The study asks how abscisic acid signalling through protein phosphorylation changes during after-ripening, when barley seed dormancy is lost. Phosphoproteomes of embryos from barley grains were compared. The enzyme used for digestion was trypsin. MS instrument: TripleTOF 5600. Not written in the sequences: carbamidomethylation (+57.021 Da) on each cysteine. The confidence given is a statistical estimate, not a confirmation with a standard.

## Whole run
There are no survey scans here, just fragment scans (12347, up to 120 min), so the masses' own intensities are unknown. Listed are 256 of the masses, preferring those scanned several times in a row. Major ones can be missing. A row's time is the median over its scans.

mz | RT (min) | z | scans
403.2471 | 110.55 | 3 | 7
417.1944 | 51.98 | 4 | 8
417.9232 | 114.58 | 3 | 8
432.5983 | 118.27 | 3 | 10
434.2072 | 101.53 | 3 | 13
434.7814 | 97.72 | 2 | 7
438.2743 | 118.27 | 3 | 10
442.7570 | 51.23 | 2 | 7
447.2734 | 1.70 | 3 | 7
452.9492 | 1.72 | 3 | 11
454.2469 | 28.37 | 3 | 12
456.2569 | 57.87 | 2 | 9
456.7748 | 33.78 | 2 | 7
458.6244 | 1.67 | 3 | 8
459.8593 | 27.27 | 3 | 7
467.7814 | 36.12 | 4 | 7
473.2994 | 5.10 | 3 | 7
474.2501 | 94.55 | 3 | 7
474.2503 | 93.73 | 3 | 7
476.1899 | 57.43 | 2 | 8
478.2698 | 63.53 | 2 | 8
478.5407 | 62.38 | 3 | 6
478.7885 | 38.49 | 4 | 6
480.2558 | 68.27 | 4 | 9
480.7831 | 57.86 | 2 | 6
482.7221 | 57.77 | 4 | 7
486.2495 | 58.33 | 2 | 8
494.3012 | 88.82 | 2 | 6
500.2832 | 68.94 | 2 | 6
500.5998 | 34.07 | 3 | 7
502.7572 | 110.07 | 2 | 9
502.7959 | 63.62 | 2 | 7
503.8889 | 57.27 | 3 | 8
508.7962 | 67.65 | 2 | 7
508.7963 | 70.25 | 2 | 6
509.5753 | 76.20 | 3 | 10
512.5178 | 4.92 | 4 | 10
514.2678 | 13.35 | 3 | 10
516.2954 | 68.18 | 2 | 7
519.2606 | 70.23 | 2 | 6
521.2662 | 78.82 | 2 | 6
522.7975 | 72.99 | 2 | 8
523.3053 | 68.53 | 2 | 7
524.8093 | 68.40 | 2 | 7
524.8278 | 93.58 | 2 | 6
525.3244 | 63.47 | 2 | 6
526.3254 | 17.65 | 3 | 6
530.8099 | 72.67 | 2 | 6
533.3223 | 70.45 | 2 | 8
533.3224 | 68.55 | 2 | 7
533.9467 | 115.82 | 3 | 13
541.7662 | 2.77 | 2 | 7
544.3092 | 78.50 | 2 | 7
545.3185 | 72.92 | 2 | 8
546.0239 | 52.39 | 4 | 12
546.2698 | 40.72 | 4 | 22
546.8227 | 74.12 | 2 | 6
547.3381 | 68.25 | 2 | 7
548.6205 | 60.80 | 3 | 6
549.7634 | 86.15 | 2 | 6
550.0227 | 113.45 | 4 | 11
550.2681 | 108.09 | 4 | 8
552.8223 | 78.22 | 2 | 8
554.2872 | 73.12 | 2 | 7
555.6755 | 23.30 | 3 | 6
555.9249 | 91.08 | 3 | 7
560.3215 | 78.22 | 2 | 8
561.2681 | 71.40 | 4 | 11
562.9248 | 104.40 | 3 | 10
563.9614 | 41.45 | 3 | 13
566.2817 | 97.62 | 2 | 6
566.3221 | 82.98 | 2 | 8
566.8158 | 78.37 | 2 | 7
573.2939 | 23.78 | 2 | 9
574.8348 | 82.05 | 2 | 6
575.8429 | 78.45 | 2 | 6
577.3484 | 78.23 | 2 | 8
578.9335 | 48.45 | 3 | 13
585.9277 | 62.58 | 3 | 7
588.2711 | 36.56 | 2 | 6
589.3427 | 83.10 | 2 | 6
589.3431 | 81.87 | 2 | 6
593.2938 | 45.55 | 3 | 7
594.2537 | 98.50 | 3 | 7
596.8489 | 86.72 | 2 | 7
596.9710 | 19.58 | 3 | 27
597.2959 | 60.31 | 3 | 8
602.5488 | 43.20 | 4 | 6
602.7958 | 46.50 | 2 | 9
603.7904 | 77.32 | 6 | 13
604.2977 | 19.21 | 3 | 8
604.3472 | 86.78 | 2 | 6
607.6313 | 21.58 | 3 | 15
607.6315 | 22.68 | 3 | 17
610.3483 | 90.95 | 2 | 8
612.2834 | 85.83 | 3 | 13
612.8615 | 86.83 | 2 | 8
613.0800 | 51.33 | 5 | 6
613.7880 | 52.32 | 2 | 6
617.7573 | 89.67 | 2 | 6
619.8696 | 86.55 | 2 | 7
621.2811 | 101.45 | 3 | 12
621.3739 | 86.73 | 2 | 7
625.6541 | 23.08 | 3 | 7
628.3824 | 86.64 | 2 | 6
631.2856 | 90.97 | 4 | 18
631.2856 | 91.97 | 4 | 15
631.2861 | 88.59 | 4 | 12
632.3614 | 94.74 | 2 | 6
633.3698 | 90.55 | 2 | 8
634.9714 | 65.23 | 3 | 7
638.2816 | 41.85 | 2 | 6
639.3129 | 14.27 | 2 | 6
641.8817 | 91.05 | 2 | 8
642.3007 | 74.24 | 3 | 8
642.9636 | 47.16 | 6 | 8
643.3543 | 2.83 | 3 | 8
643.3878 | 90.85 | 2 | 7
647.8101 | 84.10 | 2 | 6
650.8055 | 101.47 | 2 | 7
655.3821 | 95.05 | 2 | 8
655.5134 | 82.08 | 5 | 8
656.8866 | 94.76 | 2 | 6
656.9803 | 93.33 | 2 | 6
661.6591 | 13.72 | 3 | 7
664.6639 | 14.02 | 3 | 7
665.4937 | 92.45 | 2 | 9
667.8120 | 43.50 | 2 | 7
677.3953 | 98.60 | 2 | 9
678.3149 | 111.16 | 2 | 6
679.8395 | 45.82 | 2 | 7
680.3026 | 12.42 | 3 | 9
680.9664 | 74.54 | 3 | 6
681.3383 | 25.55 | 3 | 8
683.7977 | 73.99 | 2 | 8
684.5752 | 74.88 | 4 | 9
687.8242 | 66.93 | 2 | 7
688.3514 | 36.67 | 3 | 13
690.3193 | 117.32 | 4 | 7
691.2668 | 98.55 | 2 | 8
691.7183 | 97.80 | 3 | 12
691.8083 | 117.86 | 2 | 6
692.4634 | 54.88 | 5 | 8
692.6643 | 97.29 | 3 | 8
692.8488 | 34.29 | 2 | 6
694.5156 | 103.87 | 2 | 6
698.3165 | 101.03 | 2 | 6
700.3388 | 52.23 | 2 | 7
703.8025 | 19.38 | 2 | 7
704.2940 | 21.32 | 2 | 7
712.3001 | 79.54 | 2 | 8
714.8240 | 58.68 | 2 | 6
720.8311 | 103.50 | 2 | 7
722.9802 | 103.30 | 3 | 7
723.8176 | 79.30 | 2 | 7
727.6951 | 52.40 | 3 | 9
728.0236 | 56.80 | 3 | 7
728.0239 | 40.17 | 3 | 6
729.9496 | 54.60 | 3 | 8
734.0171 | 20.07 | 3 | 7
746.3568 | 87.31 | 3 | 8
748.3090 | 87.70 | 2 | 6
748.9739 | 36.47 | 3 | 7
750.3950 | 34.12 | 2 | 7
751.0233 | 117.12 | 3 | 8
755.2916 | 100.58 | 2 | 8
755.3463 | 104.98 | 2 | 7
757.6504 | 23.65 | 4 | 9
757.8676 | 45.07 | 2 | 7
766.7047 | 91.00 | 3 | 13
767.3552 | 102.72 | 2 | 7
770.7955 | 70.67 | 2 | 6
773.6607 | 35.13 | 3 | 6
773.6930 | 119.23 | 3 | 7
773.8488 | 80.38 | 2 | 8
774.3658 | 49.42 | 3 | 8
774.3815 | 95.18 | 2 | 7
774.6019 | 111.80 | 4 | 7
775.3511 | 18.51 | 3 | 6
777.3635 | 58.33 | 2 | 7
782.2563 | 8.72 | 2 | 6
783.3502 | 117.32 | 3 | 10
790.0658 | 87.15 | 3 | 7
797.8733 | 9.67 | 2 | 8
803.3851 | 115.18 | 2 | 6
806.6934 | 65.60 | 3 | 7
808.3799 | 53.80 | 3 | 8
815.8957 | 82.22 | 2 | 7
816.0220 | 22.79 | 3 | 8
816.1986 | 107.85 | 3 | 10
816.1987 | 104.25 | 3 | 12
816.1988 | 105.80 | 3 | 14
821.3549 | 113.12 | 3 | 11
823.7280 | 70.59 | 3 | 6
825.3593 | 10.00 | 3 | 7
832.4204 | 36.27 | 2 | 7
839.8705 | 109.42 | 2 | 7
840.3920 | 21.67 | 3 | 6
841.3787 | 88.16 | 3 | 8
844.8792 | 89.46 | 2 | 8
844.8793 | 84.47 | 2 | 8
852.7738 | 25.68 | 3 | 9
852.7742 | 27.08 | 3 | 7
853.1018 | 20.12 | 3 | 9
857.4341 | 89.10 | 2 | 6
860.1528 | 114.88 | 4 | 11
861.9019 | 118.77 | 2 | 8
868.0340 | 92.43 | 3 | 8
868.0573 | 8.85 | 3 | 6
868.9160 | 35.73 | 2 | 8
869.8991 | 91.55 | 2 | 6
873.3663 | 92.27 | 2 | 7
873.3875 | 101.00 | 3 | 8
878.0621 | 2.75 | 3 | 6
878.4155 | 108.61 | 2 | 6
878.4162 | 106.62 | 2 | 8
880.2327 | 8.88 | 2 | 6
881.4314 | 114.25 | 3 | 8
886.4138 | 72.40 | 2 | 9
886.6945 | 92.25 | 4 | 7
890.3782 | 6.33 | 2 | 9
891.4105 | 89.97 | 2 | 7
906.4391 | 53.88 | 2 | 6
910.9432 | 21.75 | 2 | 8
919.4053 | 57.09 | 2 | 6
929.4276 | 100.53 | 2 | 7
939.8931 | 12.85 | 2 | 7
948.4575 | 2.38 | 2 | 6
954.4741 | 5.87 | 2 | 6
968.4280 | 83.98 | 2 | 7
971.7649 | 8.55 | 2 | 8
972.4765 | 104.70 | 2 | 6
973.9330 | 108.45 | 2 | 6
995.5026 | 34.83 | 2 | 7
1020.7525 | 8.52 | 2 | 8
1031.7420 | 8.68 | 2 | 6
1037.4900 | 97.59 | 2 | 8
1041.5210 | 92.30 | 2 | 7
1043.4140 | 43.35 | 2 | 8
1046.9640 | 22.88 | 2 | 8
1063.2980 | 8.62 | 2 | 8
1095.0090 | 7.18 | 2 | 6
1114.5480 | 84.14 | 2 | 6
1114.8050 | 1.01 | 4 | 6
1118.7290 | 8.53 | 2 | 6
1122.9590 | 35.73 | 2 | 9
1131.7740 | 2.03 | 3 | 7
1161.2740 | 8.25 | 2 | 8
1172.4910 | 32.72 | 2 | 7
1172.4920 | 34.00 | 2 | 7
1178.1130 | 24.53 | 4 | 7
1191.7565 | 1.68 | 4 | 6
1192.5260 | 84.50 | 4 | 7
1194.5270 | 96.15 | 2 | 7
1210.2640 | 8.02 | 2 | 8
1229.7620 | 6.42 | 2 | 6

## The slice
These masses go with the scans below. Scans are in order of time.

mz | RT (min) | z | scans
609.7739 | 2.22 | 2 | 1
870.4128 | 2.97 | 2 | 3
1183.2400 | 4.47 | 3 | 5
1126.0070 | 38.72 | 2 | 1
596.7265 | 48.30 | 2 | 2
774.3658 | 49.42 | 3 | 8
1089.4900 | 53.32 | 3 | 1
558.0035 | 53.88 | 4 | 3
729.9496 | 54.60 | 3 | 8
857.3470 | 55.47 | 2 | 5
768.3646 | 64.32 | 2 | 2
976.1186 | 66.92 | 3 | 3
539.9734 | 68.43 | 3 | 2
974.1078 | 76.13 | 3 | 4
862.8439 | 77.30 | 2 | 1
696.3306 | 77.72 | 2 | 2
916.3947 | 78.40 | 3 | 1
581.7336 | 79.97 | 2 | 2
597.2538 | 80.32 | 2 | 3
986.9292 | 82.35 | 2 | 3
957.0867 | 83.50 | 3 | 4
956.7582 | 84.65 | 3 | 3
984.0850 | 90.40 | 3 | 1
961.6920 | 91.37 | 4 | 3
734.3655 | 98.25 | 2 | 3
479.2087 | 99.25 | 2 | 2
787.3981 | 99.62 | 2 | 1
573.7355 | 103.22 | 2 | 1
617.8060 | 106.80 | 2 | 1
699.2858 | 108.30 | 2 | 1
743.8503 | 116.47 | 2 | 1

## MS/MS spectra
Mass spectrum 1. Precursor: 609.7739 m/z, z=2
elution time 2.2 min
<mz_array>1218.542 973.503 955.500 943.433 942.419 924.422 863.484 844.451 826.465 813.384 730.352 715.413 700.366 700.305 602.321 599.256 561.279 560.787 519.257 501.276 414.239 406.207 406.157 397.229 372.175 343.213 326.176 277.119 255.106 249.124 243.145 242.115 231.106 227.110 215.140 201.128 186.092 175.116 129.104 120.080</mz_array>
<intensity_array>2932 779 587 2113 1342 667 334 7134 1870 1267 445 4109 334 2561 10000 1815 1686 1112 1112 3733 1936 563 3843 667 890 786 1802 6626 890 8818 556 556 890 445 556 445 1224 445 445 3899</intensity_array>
Fragment ions: 175.12 y1; 599.26 y5; 700.31 y6; 813.38 y7; 942.42 y8; 277.12 b2; 406.16 b3; 343.21 y3-H3PO4; 414.24 y4-H3PO4; 501.28 y5-H3PO4; 602.32 y6-H3PO4; 715.41 y7-H3PO4; 844.45 y8-H3PO4; 924.42 y8-H2O; 973.50 y9-H3PO4; 249.12 a2; 560.79 prec-H3PO4(2+); 1218.54 prec; 215.14 int. LT; 372.18 int. EEL; 120.08 immonium F
Leading candidate: FEELTSAVS(ph)R
Chance of being right: 0.98

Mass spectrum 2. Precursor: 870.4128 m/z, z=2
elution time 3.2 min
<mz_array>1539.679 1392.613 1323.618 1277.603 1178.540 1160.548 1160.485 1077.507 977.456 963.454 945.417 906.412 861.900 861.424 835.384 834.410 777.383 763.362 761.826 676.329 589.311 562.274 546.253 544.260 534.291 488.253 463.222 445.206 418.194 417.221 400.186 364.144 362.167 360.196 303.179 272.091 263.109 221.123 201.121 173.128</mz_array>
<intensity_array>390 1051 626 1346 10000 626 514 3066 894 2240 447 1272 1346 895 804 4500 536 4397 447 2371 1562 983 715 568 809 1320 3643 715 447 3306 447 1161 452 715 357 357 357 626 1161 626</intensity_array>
Fragment ions: 303.18 y2; 360.20 y3; 417.22 y4; 488.25 y5; 589.31 y6; 676.33 y7; 763.36 y8; 834.41 y9; 963.45 y10; 1077.51 y11; 1178.54 y12; 1277.60 y13; 1392.61 y14; 1539.68 y15; 201.12 b2; 463.22 b4; 777.38 b7; 906.41 b8; 977.46 b9; 1323.62 b13; 400.19 y4-NH3; 1160.55 y12-H2O; 445.21 b4-H2O; 173.13 a2; 861.42 prec-H2O(2+); 861.90 prec-NH3(2+)
Leading candidate: VTFDVTNEASSTAGGQR
Chance of being right: 0.99

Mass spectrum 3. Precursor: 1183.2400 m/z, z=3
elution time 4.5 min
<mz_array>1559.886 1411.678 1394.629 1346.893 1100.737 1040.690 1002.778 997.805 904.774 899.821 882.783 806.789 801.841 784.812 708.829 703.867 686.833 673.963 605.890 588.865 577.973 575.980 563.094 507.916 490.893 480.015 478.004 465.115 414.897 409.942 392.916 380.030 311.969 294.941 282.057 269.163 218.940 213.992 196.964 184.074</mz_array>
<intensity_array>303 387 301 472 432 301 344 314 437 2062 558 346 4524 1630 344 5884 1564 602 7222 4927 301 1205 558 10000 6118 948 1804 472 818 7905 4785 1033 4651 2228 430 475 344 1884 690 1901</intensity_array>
Fragment ions: none
Leading candidate: unassigned

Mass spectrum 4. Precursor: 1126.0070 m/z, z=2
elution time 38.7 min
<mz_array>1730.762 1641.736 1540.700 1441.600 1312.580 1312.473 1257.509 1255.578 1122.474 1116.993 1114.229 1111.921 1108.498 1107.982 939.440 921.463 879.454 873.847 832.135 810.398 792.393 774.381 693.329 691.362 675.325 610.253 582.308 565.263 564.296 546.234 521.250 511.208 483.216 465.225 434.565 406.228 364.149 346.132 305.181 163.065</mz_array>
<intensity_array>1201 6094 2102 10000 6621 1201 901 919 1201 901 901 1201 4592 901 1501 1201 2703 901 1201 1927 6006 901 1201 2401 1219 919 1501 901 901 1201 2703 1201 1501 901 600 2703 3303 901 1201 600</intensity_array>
Fragment ions: 305.18 y3; 406.23 y4; 521.25 y5; 691.36 y7; 879.45 y9; 1108.50 y12; 1312.58 y14; 1441.60 y15; 1540.70 y16; 1641.74 y17; 364.15 b3; 810.40 b7; 939.44 b8; 1730.76 b17; 693.33 b6-H2O; 792.39 b7-H2O; 1116.99 prec-H2O(2+)
Leading candidate: EAYFVTVEGM(ox)GGDSTGLDTSAK
Chance of being right: 0.99

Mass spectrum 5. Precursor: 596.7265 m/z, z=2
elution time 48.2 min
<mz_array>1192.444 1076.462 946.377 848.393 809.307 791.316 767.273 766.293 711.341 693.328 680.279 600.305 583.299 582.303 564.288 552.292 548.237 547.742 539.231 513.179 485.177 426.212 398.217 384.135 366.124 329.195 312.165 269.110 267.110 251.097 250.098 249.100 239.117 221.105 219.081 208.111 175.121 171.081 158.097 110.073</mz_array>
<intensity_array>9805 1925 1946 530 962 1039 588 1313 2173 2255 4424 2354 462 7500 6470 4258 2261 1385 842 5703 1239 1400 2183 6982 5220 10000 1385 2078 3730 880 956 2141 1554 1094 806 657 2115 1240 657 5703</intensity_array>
Fragment ions: 175.12 y1; 329.20 y3; 680.28 y6; 946.38 y8; 384.14 b3; 513.18 b4; 312.17 y3-NH3; 398.22 y4-H3PO4; 582.30 y6-H3PO4; 711.34 y7-H3PO4; 791.32 y7-H2O; 366.12 b3-H2O; 766.29 b7-H3PO4; 219.08 a2; 547.74 prec-H3PO4(2+); 1192.44 prec; 239.12 int. HE-CO; 249.10 int. HE-H2O; 267.11 int. HE; 269.11 int. MH; 110.07 immonium H
Leading candidate: DMHEPSS(ph)PGR
Chance of being right: 0.95

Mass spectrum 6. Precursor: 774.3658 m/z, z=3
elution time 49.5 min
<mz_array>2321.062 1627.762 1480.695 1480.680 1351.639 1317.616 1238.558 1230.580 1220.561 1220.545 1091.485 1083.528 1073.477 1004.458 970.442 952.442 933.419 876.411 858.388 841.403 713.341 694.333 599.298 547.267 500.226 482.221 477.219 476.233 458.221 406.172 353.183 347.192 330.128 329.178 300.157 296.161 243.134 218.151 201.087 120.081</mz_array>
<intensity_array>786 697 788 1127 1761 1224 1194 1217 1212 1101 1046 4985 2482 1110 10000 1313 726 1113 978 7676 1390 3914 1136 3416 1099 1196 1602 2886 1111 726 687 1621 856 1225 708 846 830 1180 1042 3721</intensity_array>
Fragment ions: 218.15 y2; 347.19 y3; 476.23 y4; 547.27 y5; 694.33 y6; 841.40 y7; 970.44 y8; 1083.53 y9; 1230.58 y10; 1317.62 y11; 201.09 b2; 500.23 b5; 599.30 b6; 713.34 b7; 876.41 b8; 933.42 b9; 1004.46 b10; 1091.49 b11; 1238.56 b12; 1351.64 b13; 1480.70 b14; 1627.76 b15; 329.18 y3-H2O; 458.22 y4-H2O; 952.44 y8-H2O; 477.22 y8-NH3(2+); 296.16 b3-H2O; 353.18 b4-H2O; 482.22 b5-H2O; 858.39 b8-H2O; 1073.48 b11-H2O; 1220.56 b12-H2O; 2321.06 prec; 243.13 int. IE; 330.13 int. AEE; 120.08 immonium F
Leading candidate: EALGEVNYGASFIEFFAEEAK
Chance of being right: 0.90

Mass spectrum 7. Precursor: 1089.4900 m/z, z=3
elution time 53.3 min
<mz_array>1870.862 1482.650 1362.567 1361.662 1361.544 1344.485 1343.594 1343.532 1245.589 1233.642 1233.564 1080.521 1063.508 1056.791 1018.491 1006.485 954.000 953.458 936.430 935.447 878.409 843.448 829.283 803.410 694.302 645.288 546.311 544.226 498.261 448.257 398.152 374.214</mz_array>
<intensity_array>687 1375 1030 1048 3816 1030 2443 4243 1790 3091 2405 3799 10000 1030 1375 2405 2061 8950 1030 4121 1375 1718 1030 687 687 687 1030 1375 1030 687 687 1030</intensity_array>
Fragment ions: 374.21 y3; 878.41 y8; 935.45 y9; 1006.49 y10; 1063.51 y11; 953.46 y21(2+); 829.28 b8; 1361.54 b14; 1482.65 b33(2+); 1343.53 b14-H2O
Leading candidate: ASS(ph)PPHGDAGGFSIPGSSSSGLGLGAGGQM(ox)TAAQR
Chance of being right: 0.45
Could also be: AS(ph)SPPHGDAGGFSIPGSSSSGLGLGAGGQM(ox)TAAQR (confidence 0.10); another sequence or form (confidence 0.45)
The peaks do not settle the modification site.

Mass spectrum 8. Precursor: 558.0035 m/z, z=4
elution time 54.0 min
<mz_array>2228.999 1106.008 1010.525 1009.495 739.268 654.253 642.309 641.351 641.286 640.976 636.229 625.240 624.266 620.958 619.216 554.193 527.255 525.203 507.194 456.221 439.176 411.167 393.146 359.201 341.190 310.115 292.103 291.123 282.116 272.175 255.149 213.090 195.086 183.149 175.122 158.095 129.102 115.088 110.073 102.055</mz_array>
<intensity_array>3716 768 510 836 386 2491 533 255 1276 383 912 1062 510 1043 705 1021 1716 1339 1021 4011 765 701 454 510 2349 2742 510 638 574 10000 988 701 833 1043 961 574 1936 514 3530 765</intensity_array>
Fragment ions: 175.12 y1; 272.18 y2; 439.18 y3; 554.19 y4; 625.24 y5; 739.27 y6; 310.12 b3; 411.17 b4; 525.20 b5; 654.25 b6; 158.10 y1-NH3; 255.15 y2-NH3; 341.19 y3-H3PO4; 456.22 y4-H3PO4; 527.26 y5-H3PO4; 1009.50 y10-H3PO4; 292.10 b3-H2O; 393.15 b4-H2O; 507.19 b5-H2O; 636.23 b6-H2O; 282.12 a3; 2229.00 prec; 213.09 int. PD; 102.06 immonium E; 110.07 immonium H
Leading candidate: DGHTNEPDKKPLGTNADS(ph)PR
Chance of being right: 0.99

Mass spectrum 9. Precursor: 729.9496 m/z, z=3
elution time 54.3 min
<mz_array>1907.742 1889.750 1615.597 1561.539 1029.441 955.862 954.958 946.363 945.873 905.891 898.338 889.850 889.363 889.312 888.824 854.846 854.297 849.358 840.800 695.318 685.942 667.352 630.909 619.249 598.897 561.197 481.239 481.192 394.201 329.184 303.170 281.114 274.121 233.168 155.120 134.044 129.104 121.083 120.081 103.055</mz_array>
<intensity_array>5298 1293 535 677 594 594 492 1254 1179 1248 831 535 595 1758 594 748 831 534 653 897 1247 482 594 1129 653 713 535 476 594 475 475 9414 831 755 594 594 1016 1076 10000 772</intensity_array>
Fragment ions: 134.04 y1; 281.11 y2; 394.20 y3; 561.20 y4; 1907.74 b16; 1029.44 b9-NH3; 888.82 b15-H2O(2+); 889.31 b15-NH3(2+); 1889.75 b16-H2O; 329.18 int. EAK; 120.08 immonium F; 121.08 immonium F 13C
Leading candidate: KEEAKEESDDDM(ox)GFS(ph)LFD
Chance of being right: 0.35
Could also be: KEEAKEES(ph)DDDM(ox)GFSLFD (confidence 0.25); another sequence or form (confidence 0.40)
The peaks do not settle the modification site.

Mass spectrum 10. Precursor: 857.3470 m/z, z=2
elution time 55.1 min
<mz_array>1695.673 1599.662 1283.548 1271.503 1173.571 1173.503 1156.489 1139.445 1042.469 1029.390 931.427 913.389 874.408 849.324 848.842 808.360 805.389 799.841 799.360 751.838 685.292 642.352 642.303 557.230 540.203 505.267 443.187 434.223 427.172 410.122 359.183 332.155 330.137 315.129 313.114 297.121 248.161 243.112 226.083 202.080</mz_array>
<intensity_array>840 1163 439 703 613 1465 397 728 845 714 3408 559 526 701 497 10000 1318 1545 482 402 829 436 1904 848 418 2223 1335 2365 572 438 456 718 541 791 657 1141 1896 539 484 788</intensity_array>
Fragment ions: 248.16 y2; 434.22 y4; 505.27 y5; 805.39 y7; 1029.39 y9; 1271.50 y11; 315.13 b3; 443.19 b4; 557.23 b5; 685.29 b6; 874.41 y8-H3PO4; 931.43 y9-H3PO4; 1139.45 y10-H2O; 751.84 y14-H3PO4(2+); 297.12 b3-H2O; 540.20 b5-NH3; 808.36 prec-H3PO4(2+); 848.84 prec-NH3(2+); 202.08 int. SN
Leading candidate: (ac)-ASNQNQGS(ph)YHAGETK
Chance of being right: 0.99

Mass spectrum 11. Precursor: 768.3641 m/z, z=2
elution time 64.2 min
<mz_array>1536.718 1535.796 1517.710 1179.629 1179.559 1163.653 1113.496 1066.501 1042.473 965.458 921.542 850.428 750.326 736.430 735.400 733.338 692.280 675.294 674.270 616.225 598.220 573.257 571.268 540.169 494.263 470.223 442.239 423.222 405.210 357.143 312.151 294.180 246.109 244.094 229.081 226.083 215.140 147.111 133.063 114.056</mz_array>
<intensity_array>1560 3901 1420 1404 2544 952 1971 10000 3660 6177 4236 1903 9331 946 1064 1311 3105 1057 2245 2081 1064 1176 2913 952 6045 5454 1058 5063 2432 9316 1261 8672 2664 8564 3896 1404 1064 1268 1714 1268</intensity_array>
Fragment ions: 147.11 y1; 294.18 y2; 423.22 y3; 494.26 y4; 735.40 y6; 850.43 y7; 965.46 y8; 1066.50 y9; 114.06 b1; 229.08 b2; 357.14 b3; 470.22 b4; 571.27 b5; 1042.47 b9; 1113.50 b10; 405.21 y3-H2O; 215.14 int. LT; 244.09 int. DQ
Leading candidate: (ac)-ADQLTDDQIAEFK
Chance of being right: 0.99

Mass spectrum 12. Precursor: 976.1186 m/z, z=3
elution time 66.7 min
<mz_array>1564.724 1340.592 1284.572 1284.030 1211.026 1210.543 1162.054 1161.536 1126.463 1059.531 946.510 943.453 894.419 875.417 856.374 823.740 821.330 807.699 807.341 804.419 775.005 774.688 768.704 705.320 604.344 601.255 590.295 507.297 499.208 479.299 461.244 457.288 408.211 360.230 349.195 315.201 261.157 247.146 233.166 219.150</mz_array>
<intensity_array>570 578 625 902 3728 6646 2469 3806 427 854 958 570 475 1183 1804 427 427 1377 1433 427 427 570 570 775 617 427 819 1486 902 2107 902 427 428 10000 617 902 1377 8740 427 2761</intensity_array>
Fragment ions: 461.24 y4; 590.30 y5; 705.32 y6; 875.42 y8; 1059.53 y10; 1126.46 y23(2+); 1210.54 y25(2+); 856.37 y26(3+); 1340.59 y27(2+); 247.15 b2; 360.23 b3; 507.30 b4; 604.34 b5; 1161.54 y25-H3PO4(2+); 219.15 a2; 479.30 a4; 943.45 prec-H3PO4(3+); 233.17 int. FL-CO; 261.16 int. FL
Leading candidate: VFLFPASGADQAASGSGS(ph)HLAAVDETGQR
Chance of being right: 0.30
Could also be: VFLFPAS(ph)GADQAASGSGSHLAAVDETGQR (confidence 0.25); VFLFPASGADQAASGS(ph)GSHLAAVDETGQR (confidence 0.15); VFLFPASGADQAAS(ph)GSGSHLAAVDETGQR (confidence 0.15)
The peaks do not settle the modification site.

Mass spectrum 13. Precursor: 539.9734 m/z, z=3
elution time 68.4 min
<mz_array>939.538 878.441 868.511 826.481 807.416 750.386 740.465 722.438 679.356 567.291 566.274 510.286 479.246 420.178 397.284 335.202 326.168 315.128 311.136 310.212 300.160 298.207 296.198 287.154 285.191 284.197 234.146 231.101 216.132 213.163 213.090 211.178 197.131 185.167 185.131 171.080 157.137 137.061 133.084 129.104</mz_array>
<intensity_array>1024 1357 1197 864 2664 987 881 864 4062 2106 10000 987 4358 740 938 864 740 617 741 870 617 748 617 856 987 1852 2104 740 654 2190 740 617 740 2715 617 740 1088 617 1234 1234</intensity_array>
Fragment ions: 234.15 y2; 479.25 y5; 566.27 y6; 679.36 y7; 750.39 y8; 807.42 y9; 878.44 y10; 213.16 b2; 284.20 b3; 397.28 b4; 740.47 b7; 868.51 b9; 939.54 b10; 216.13 y2-H2O; 722.44 b7-H2O; 185.17 a2
Leading candidate: LVALLTEAGAISGSTSK
Chance of being right: 0.99

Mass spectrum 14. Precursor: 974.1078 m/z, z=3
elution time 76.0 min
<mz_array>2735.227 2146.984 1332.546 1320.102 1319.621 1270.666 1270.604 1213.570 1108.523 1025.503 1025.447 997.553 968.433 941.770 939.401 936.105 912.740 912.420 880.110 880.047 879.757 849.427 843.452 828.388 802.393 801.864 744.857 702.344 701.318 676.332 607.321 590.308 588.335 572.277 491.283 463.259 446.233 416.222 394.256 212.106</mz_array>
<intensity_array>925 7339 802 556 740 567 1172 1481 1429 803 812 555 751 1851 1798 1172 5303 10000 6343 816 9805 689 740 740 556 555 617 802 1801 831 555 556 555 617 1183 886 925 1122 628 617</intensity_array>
Fragment ions: 744.86 y15(2+); 801.86 y16(2+); 2146.98 y22; 2735.23 y28; 607.32 b7; 1108.52 y23-H3PO4(2+); 1213.57 y25-H3PO4(2+); 1270.60 y27-H3PO4(2+); 676.33 b8-H3PO4; 968.43 prec-NH3(3+)
Leading candidate: NAPGGPLS(ph)PGGFSVNRPGTGGMM(ox)PGMPGAR
Chance of being right: 0.20
Could also be: NAPGGPLS(ph)PGGFSVNRPGTGGM(ox)MPGMPGAR (confidence 0.20); NAPGGPLS(ph)PGGFSVNRPGTGGMMPGM(ox)PGAR (confidence 0.15); another sequence or form (confidence 0.45)
The peaks do not settle the modification site.

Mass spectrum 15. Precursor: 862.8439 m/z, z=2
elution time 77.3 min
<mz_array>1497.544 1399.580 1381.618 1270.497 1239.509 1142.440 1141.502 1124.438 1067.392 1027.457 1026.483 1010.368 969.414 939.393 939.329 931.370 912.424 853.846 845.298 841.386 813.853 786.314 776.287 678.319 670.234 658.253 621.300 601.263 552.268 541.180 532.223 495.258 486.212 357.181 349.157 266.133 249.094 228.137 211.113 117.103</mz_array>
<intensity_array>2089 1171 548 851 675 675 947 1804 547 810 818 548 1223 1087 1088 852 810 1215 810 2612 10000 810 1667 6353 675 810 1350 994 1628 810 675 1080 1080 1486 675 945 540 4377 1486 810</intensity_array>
Fragment ions: 495.26 y4; 552.27 y5; 776.29 y7; 1067.39 y10; 1124.44 y11; 1497.54 y14; 228.14 b2; 357.18 b3; 486.21 b4; 658.25 b6; 786.31 b8; 621.30 y6-H3PO4; 678.32 y7-H3PO4; 841.39 y8-H3PO4; 912.42 y9-H3PO4; 1026.48 y11-H3PO4; 1141.50 y12-H3PO4; 1399.58 y14-H3PO4; 931.37 b9-H2O; 813.85 prec-H3PO4(2+); 853.85 prec-H2O(2+)
Leading candidate: VQEEDGGAYGS(ph)GGYQK
Chance of being right: 0.99

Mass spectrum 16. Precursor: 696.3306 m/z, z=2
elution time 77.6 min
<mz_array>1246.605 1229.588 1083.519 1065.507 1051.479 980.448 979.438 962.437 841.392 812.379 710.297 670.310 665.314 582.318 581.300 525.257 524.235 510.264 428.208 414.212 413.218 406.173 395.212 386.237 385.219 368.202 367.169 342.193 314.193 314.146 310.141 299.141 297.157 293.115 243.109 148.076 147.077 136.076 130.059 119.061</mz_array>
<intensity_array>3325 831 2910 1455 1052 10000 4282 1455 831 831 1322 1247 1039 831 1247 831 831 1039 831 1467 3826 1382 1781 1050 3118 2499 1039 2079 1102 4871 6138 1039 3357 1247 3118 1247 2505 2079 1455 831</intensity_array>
Fragment ions: 147.08 y1; 310.14 y2; 710.30 y7; 979.44 y10; 413.22 b6; 510.26 b7; 581.30 b8; 293.12 y2-NH3; 962.44 y10-NH3; 1065.51 b14-NH3; 385.22 a6; 243.11 int. GGQ; 297.16 int. GAAP; 406.17 int. GGQY; 136.08 immonium Y
Leading candidate: VGGGAAPATGTGGQYQ
Chance of being right: 0.90

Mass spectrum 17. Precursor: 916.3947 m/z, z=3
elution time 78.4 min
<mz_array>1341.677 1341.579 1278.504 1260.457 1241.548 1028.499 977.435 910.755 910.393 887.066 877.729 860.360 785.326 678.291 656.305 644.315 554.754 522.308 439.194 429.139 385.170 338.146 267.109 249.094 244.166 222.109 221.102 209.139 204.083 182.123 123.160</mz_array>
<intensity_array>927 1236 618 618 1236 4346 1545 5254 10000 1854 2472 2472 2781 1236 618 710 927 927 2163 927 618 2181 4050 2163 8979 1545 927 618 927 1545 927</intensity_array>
Fragment ions: 244.17 y2; 1028.50 y10; 267.11 b2; 338.15 b3; 439.19 b4; 1260.46 b12-H2O; 910.39 prec-H2O(3+); 385.17 int. DPTA
Leading candidate: EHATSTS(ph)PSGENKPTDPTADGVEDPK
Chance of being right: 0.30
Could also be: EHATSTSPS(ph)GENKPTDPTADGVEDPK (confidence 0.10); EHATS(ph)TSPSGENKPTDPTADGVEDPK (confidence 0.10); another sequence or form (confidence 0.50)
The peaks do not settle the modification site.

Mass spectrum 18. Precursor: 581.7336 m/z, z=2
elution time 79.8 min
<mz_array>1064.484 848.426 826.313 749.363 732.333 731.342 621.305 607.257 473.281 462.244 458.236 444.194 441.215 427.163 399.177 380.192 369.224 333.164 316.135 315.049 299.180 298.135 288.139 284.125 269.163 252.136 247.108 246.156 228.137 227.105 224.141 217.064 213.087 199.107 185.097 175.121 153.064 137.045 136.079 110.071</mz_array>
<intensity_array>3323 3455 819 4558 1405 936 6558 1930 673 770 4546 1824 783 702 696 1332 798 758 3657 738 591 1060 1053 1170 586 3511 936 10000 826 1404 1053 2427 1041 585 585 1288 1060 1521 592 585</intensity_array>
Fragment ions: 175.12 y1; 246.16 y2; 458.24 y4; 621.31 y5; 749.36 y6; 848.43 y7; 441.22 y4-NH3; 731.34 y6-H2O; 732.33 y6-NH3; 217.06 b2-H3PO4; 316.14 b3-H3PO4; 444.19 b4-H3PO4; 607.26 b5-H3PO4; 213.09 int. PD; 228.14 int. VQ; 284.13 int. PDA
Leading candidate: S(ph)M(ox)VQYPDAR
Chance of being right: 0.99

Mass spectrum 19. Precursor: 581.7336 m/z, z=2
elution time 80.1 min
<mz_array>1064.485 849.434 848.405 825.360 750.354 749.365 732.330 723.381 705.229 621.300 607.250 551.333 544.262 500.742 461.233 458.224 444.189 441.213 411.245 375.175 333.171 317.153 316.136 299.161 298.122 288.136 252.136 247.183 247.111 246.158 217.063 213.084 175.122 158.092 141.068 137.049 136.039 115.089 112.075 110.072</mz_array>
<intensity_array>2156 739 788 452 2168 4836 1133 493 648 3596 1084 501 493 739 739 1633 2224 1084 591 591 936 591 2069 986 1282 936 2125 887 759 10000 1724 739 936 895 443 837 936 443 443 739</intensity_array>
The same precursor as scan 18 and at about the same time. Shared peaks include that scan's y1, y2, y5 and y6.
Fragment ions: 175.12 y1; 246.16 y2; 621.30 y5; 749.37 y6; 705.23 b5; 158.09 y1-NH3; 441.21 y4-NH3; 732.33 y6-NH3; 217.06 b2-H3PO4; 316.14 b3-H3PO4; 444.19 b4-H3PO4; 607.25 b5-H3PO4; 247.11 int. M(ox)V; 375.18 int. M(ox)VQ
Leading candidate: S(ph)M(ox)VQYPDAR
Chance of being right: 0.99

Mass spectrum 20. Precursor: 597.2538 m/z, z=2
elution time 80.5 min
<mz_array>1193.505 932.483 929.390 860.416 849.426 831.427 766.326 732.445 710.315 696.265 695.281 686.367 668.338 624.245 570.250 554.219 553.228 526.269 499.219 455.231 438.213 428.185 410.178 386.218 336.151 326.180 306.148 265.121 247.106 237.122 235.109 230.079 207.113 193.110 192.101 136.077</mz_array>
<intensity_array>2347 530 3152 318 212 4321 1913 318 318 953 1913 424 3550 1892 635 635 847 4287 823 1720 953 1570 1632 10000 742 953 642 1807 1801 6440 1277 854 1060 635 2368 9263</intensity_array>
Fragment ions: 386.22 y4; 624.25 y6; 695.28 y7; 766.33 y8; 929.39 y9; 265.12 b2; 428.19 b3; 499.22 b4; 570.25 b5; 455.23 y5-H3PO4; 526.27 y6-H3PO4; 668.34 y8-H3PO4; 831.43 y9-H3PO4; 247.11 b2-H2O; 410.18 b3-H2O; 710.32 b7-H3PO4; 237.12 a2; 1193.51 prec; 207.11 int. YA-CO; 235.11 int. YA; 136.08 immonium Y
Leading candidate: YTYAAAS(ph)PGGR
Chance of being right: 0.99

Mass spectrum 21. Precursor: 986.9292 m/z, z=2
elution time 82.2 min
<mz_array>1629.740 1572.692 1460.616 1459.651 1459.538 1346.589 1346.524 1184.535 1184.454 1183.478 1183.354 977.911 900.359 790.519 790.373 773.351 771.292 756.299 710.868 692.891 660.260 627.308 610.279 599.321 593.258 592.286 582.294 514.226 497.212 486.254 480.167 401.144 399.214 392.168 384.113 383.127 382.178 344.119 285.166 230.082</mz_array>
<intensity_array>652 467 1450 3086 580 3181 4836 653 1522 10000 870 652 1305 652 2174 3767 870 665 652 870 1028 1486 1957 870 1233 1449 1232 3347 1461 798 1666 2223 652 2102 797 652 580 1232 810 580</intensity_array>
Fragment ions: 392.17 y3; 900.36 y7; 1183.48 y9; 1346.52 y10; 1459.65 y11; 1572.69 y12; 1629.74 y13; 344.12 b3; 401.14 b4; 514.23 b5; 627.31 b6; 790.37 b7; 383.13 b4-H2O; 384.11 b4-NH3; 610.28 b6-NH3; 773.35 b7-NH3; 1184.54 b10-H2O; 977.91 prec-H2O(2+)
Leading candidate: DNNGIIYPWETYDGCR
Chance of being right: 0.90

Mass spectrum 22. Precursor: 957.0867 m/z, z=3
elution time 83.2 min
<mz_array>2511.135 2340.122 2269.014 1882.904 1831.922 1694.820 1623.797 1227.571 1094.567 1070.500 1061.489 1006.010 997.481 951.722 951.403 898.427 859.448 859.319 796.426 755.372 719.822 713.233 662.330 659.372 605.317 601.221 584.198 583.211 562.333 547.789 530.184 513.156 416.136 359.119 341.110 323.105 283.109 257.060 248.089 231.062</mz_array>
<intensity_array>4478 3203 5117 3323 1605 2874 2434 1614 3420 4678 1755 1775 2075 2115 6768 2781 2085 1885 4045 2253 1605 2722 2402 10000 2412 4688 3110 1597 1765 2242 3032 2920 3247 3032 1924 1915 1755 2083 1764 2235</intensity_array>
Fragment ions: 659.37 y7; 796.43 y8; 605.32 y12(2+); 662.33 y13(2+); 755.37 y15(2+); 1623.80 y16; 1694.82 y17; 898.43 y18(2+); 1882.90 y19; 1070.50 y21(2+); 2269.01 y22; 1227.57 y24(2+); 2511.14 y25; 231.06 b2; 359.12 b3; 416.14 b4; 530.18 b5; 601.22 b6; 859.32 b8; 997.48 y20-NH3(2+); 1061.49 y21-H2O(2+); 341.11 b3-H2O; 513.16 b5-NH3; 583.21 b6-H2O; 584.20 b6-NH3; 713.23 b7-NH3; 951.40 prec-NH3(3+)
Leading candidate: DDQGNAEEQSTANADNN(deam)GQIHPGASTVK
Chance of being right: 0.80
Could also be: DDQGNAEEQSTANADNNGQ(deam)IHPGASTVK (confidence 0.10); DDQGNAEEQSTANADN(deam)NGQIHPGASTVK (confidence 0.05)
The peaks do not settle the modification site.

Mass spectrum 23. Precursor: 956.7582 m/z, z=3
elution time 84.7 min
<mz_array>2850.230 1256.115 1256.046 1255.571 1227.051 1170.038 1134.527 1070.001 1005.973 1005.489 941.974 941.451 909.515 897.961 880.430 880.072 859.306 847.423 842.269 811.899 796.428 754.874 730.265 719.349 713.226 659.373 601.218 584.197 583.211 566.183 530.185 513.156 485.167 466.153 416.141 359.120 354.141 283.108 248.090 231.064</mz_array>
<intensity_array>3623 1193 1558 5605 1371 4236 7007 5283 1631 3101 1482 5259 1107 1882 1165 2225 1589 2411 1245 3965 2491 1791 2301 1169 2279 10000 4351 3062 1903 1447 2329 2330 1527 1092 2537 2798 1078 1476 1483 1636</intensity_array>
Fragment ions: 659.37 y7; 796.43 y8; 909.52 y9; 719.35 y14(2+); 754.87 y15(2+); 811.90 y16(2+); 847.42 y17(2+); 941.45 y19(2+); 1005.49 y20(2+); 1070.00 y21(2+); 1134.53 y22(2+); 1170.04 y23(2+); 1227.05 y24(2+); 1255.57 y25(2+); 880.07 y26(3+); 231.06 b2; 359.12 b3; 416.14 b4; 530.19 b5; 601.22 b6; 730.27 b7; 859.31 b8; 513.16 b5-NH3; 583.21 b6-H2O; 584.20 b6-NH3; 713.23 b7-NH3; 842.27 b8-NH3
Leading candidate: DDQGNAEEQSTANADNNGQIHPGASTVK
Chance of being right: 0.99

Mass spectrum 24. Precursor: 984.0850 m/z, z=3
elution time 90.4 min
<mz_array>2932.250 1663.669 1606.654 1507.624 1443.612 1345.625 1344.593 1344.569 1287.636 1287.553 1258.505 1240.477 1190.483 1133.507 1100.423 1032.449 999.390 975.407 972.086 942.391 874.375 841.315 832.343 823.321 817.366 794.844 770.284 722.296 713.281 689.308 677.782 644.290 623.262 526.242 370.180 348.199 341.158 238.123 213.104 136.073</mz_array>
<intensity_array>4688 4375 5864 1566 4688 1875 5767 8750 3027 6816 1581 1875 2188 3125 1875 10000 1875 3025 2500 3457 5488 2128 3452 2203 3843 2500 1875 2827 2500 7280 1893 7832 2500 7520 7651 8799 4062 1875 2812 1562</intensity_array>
Fragment ions: 341.16 y3; 526.24 y5; 689.31 y6; 817.37 y8; 874.38 y9; 1032.45 y11; 1133.51 y12; 1287.55 y14; 644.29 y14(2+); 1344.59 y15; 623.26 b5; 770.28 b6; 841.32 b7; 942.39 b8; 999.39 b9; 1100.42 b10; 1258.51 b12; 1443.61 b15; 722.30 b15(2+); 1606.65 b16; 1663.67 b17; 832.34 b17(2+); 823.32 b7-H2O; 1240.48 b12-H2O; 677.78 b14-H2O(2+); 713.28 b15-H2O(2+); 136.07 immonium Y
Leading candidate: DNQQHM(ox)ATGTGTGGAYGPGTGTGGAYGQQGH
Chance of being right: 0.99

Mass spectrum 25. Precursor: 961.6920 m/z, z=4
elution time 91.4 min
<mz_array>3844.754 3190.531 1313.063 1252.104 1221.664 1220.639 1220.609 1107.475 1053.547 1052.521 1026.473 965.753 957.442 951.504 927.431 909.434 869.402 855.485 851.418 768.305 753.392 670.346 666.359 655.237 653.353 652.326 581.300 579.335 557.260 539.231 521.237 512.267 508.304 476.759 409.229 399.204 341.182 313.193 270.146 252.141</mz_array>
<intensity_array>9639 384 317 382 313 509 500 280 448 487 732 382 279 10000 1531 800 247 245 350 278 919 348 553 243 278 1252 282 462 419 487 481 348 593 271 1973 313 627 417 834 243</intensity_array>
Fragment ions: 409.23 y3; 508.30 y4; 579.34 y5; 666.36 y6; 753.39 y7; 951.50 y9; 1220.64 y12; 655.24 b6; 768.31 b7; 341.18 b4-H3PO4; 557.26 b6-H3PO4; 670.35 b7-H3PO4; 957.44 prec-NH3(4+); 270.15 int. PAT
Leading candidate: ASS(ph)LSELGFDAGGASSGFFRPVADGCPATPTSSAVPHR
Chance of being right: 0.35
Could also be: AS(ph)SLSELGFDAGGASSGFFRPVADGCPATPTSSAVPHR (confidence 0.35); ASSLS(ph)ELGFDAGGASSGFFRPVADGCPATPTSSAVPHR (confidence 0.15)
The peaks do not settle the modification site.

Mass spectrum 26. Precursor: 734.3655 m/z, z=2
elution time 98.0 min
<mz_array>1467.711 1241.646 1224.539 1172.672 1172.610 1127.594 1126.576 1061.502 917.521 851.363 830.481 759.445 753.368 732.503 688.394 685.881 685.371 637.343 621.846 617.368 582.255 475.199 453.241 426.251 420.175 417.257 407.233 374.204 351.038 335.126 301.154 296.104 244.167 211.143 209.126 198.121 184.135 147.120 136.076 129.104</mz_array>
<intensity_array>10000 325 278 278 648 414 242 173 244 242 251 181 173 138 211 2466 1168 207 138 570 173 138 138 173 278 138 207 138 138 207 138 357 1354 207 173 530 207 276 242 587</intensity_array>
Fragment ions: 244.17 y2; 407.23 y3; 617.37 y5; 688.39 y6; 759.45 y7; 830.48 y8; 917.52 y9; 1172.61 y12; 296.10 b2; 851.36 b9; 1061.50 b11; 129.10 y1-H2O; 1241.65 y13-H3PO4; 198.12 b2-H3PO4; 453.24 b5-H3PO4; 1126.58 b12-H3PO4; 685.37 prec-H3PO4(2+); 301.15 int. ASAA; 136.08 immonium Y
Leading candidate: KS(ph)PSASAAAPLYPK
Chance of being right: 0.95

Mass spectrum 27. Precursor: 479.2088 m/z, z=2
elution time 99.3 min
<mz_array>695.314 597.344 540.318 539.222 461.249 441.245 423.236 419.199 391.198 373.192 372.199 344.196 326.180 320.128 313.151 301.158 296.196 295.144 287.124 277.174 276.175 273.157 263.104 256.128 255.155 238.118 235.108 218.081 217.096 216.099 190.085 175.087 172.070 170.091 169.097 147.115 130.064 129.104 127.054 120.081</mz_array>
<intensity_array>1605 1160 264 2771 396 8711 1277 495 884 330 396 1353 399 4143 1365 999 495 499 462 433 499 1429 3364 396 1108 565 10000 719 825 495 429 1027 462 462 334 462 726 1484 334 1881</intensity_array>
Fragment ions: 147.12 y1; 539.22 y5; 695.31 y7; 263.10 b2; 320.13 b3; 419.20 b4; 129.10 y1-H2O; 273.16 y3-H3PO4; 344.20 y4-H3PO4; 441.25 y5-H3PO4; 540.32 y6-H3PO4; 597.34 y7-H3PO4; 235.11 a2; 391.20 a4; 169.10 int. PA; 120.08 immonium F
Leading candidate: DFGVPAS(ph)GK
Chance of being right: 0.99

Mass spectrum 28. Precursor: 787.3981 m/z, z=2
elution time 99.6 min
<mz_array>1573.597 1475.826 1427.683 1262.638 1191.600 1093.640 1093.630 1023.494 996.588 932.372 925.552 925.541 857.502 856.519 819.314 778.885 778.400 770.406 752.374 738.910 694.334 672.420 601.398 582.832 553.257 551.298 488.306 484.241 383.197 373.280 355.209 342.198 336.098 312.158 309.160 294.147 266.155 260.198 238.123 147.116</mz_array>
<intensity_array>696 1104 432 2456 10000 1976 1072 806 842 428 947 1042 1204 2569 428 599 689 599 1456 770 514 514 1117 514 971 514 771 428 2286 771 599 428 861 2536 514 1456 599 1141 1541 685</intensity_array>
Fragment ions: 147.12 y1; 260.20 y2; 373.28 y3; 488.31 y4; 601.40 y5; 672.42 y6; 856.52 y8; 1023.49 y9; 1191.60 y11; 1262.64 y12; 312.16 b3; 383.20 b4; 1427.68 b14; 925.54 y9-H3PO4; 996.59 y10-H3PO4; 1093.63 y11-H3PO4; 582.83 y12-H3PO4(2+); 294.15 b3-H2O; 778.40 prec-H2O(2+); 778.89 prec-NH3(2+); 336.10 int. PAS(ph); 484.24 int. PSALD
Leading candidate: (pyro)-QTVAPAS(ph)PSALDLIK
Chance of being right: 0.99

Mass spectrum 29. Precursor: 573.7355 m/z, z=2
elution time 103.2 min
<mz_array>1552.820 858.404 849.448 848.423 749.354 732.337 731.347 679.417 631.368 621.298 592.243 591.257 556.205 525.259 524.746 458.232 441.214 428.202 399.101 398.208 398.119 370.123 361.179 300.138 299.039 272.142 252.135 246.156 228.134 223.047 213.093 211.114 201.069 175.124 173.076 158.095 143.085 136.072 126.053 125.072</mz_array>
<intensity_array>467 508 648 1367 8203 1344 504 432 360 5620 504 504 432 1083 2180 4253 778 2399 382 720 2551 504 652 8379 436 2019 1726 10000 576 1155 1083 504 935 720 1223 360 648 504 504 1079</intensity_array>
Relative to scan 18, this peptide measures about 16.00 Da lighter. Recurring here: scan 18's y2, y4, y5, y6 and y7.
Fragment ions: 246.16 y2; 361.18 y3; 458.23 y4; 621.30 y5; 749.35 y6; 848.42 y7; 398.12 b3; 158.10 y1-NH3; 441.21 y4-NH3; 731.35 y6-H2O; 732.34 y6-NH3; 201.07 b2-H3PO4; 300.14 b3-H3PO4; 428.20 b4-H3PO4; 591.26 b5-H3PO4; 370.12 a3; 524.75 prec-H3PO4(2+); 228.13 int. VQ
Leading candidate: S(ph)MVQYPDAR
Chance of being right: 0.99

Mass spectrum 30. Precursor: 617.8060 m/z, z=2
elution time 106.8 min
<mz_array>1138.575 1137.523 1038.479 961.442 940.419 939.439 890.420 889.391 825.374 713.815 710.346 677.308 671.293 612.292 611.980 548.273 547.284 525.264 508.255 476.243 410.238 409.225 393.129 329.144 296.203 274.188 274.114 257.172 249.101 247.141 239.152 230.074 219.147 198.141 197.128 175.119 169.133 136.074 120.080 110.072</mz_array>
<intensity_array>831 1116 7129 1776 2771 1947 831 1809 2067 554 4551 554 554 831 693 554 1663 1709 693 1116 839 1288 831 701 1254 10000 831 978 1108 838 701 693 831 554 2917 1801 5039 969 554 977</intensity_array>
Fragment ions: 175.12 y1; 274.19 y2; 476.24 y4; 547.28 y5; 710.35 y6; 825.37 y7; 1038.48 y9; 197.13 b2; 410.24 b4; 525.26 b5; 961.44 b9; 671.29 b6-NH3; 169.13 a2; 329.14 int. VND; 136.07 immonium Y
Leading candidate: PVVNDYASDVR
Chance of being right: 0.99

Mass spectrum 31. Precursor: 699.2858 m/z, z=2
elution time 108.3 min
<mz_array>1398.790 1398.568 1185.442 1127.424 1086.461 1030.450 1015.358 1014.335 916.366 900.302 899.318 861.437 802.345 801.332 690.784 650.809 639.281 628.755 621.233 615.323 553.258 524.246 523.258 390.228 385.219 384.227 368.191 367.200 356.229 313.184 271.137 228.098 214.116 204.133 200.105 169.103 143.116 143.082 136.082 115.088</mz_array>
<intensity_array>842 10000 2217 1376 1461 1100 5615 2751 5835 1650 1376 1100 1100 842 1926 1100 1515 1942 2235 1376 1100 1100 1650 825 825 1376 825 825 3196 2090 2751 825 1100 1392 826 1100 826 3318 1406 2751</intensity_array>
Fragment ions: 204.13 y2; 367.20 y3; 621.23 y5; 899.32 y7; 1014.34 y8; 1127.42 y9; 143.08 b2; 214.12 b3; 271.14 b4; 384.23 b5; 523.26 y5-H3PO4; 801.33 y7-H3PO4; 916.37 y8-H3PO4; 1086.46 y10-H3PO4; 115.09 a2; 356.23 a5; 690.78 prec-NH3(2+); 313.18 int. AAGI
Leading candidate: AAAGIDYDS(ph)SYGK
Chance of being right: 0.55
Could also be: AAAGIDYDSS(ph)YGK (confidence 0.40)
The peaks do not settle the modification site.

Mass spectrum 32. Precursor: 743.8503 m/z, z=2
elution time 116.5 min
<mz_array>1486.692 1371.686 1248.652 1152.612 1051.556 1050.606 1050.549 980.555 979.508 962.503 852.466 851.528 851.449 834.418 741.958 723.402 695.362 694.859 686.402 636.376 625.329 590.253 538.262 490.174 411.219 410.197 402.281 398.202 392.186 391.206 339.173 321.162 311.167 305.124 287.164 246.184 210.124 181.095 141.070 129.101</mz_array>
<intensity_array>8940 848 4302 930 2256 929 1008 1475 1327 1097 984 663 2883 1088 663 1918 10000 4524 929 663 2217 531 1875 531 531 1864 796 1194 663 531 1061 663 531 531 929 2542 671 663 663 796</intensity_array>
Fragment ions: 246.18 y2; 636.38 y6; 723.40 y7; 851.45 y8; 979.51 y9; 1050.55 y10; 1248.65 y12; 129.10 y1-H2O; 962.50 y9-NH3; 410.20 b5-H3PO4; 490.17 b5-H2O; 538.26 b6-H3PO4; 694.86 prec-H3PO4(2+); 1486.69 prec; 398.20 int. PTAQ
Leading candidate: GT(ph)PTAQQSSFGVVK
Chance of being right: 0.95

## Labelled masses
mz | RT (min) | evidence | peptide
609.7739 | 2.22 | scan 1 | FEELTSAVS(ph)R
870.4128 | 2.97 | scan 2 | VTFDVTNEASSTAGGQR
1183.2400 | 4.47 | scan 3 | unassigned
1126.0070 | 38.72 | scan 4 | EAYFVTVEGM(ox)GGDSTGLDTSAK
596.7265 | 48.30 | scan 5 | DMHEPSS(ph)PGR
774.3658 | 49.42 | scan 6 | EALGEVNYGASFIEFFAEEAK
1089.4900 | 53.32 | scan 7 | ASS(ph)PPHGDAGGFSIPGSSSSGLGLGAGGQM(ox)TAAQR (only a guess)
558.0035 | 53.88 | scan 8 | DGHTNEPDKKPLGTNADS(ph)PR
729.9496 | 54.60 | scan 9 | KEEAKEESDDDM(ox)GFS(ph)LFD (only a guess)
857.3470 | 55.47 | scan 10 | (ac)-ASNQNQGS(ph)YHAGETK
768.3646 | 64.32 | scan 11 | (ac)-ADQLTDDQIAEFK
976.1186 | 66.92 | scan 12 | VFLFPASGADQAASGSGS(ph)HLAAVDETGQR (site uncertain)
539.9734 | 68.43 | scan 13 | LVALLTEAGAISGSTSK
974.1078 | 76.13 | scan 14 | NAPGGPLS(ph)PGGFSVNRPGTGGMM(ox)PGMPGAR (only a guess)
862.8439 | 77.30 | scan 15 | VQEEDGGAYGS(ph)GGYQK
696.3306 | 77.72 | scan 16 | VGGGAAPATGTGGQYQ
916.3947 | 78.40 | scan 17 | EHATSTS(ph)PSGENKPTDPTADGVEDPK (only a guess)
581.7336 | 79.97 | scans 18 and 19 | S(ph)M(ox)VQYPDAR
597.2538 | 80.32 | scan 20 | YTYAAAS(ph)PGGR
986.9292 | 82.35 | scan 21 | DNNGIIYPWETYDGCR
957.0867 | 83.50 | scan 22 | DDQGNAEEQSTANADNN(deam)GQIHPGASTVK (site uncertain)
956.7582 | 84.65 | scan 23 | DDQGNAEEQSTANADNNGQIHPGASTVK
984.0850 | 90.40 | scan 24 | DNQQHM(ox)ATGTGTGGAYGPGTGTGGAYGQQGH
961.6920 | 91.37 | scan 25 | ASS(ph)LSELGFDAGGASSGFFRPVADGCPATPTSSAVPHR (site uncertain)
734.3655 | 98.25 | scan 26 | KS(ph)PSASAAAPLYPK
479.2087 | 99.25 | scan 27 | DFGVPAS(ph)GK
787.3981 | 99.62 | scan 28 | (pyro)-QTVAPAS(ph)PSALDLIK
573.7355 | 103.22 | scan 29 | S(ph)MVQYPDAR
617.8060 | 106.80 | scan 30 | PVVNDYASDVR
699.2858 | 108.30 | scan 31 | AAAGIDYDS(ph)SYGK (site uncertain)
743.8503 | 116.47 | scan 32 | GT(ph)PTAQQSSFGVVK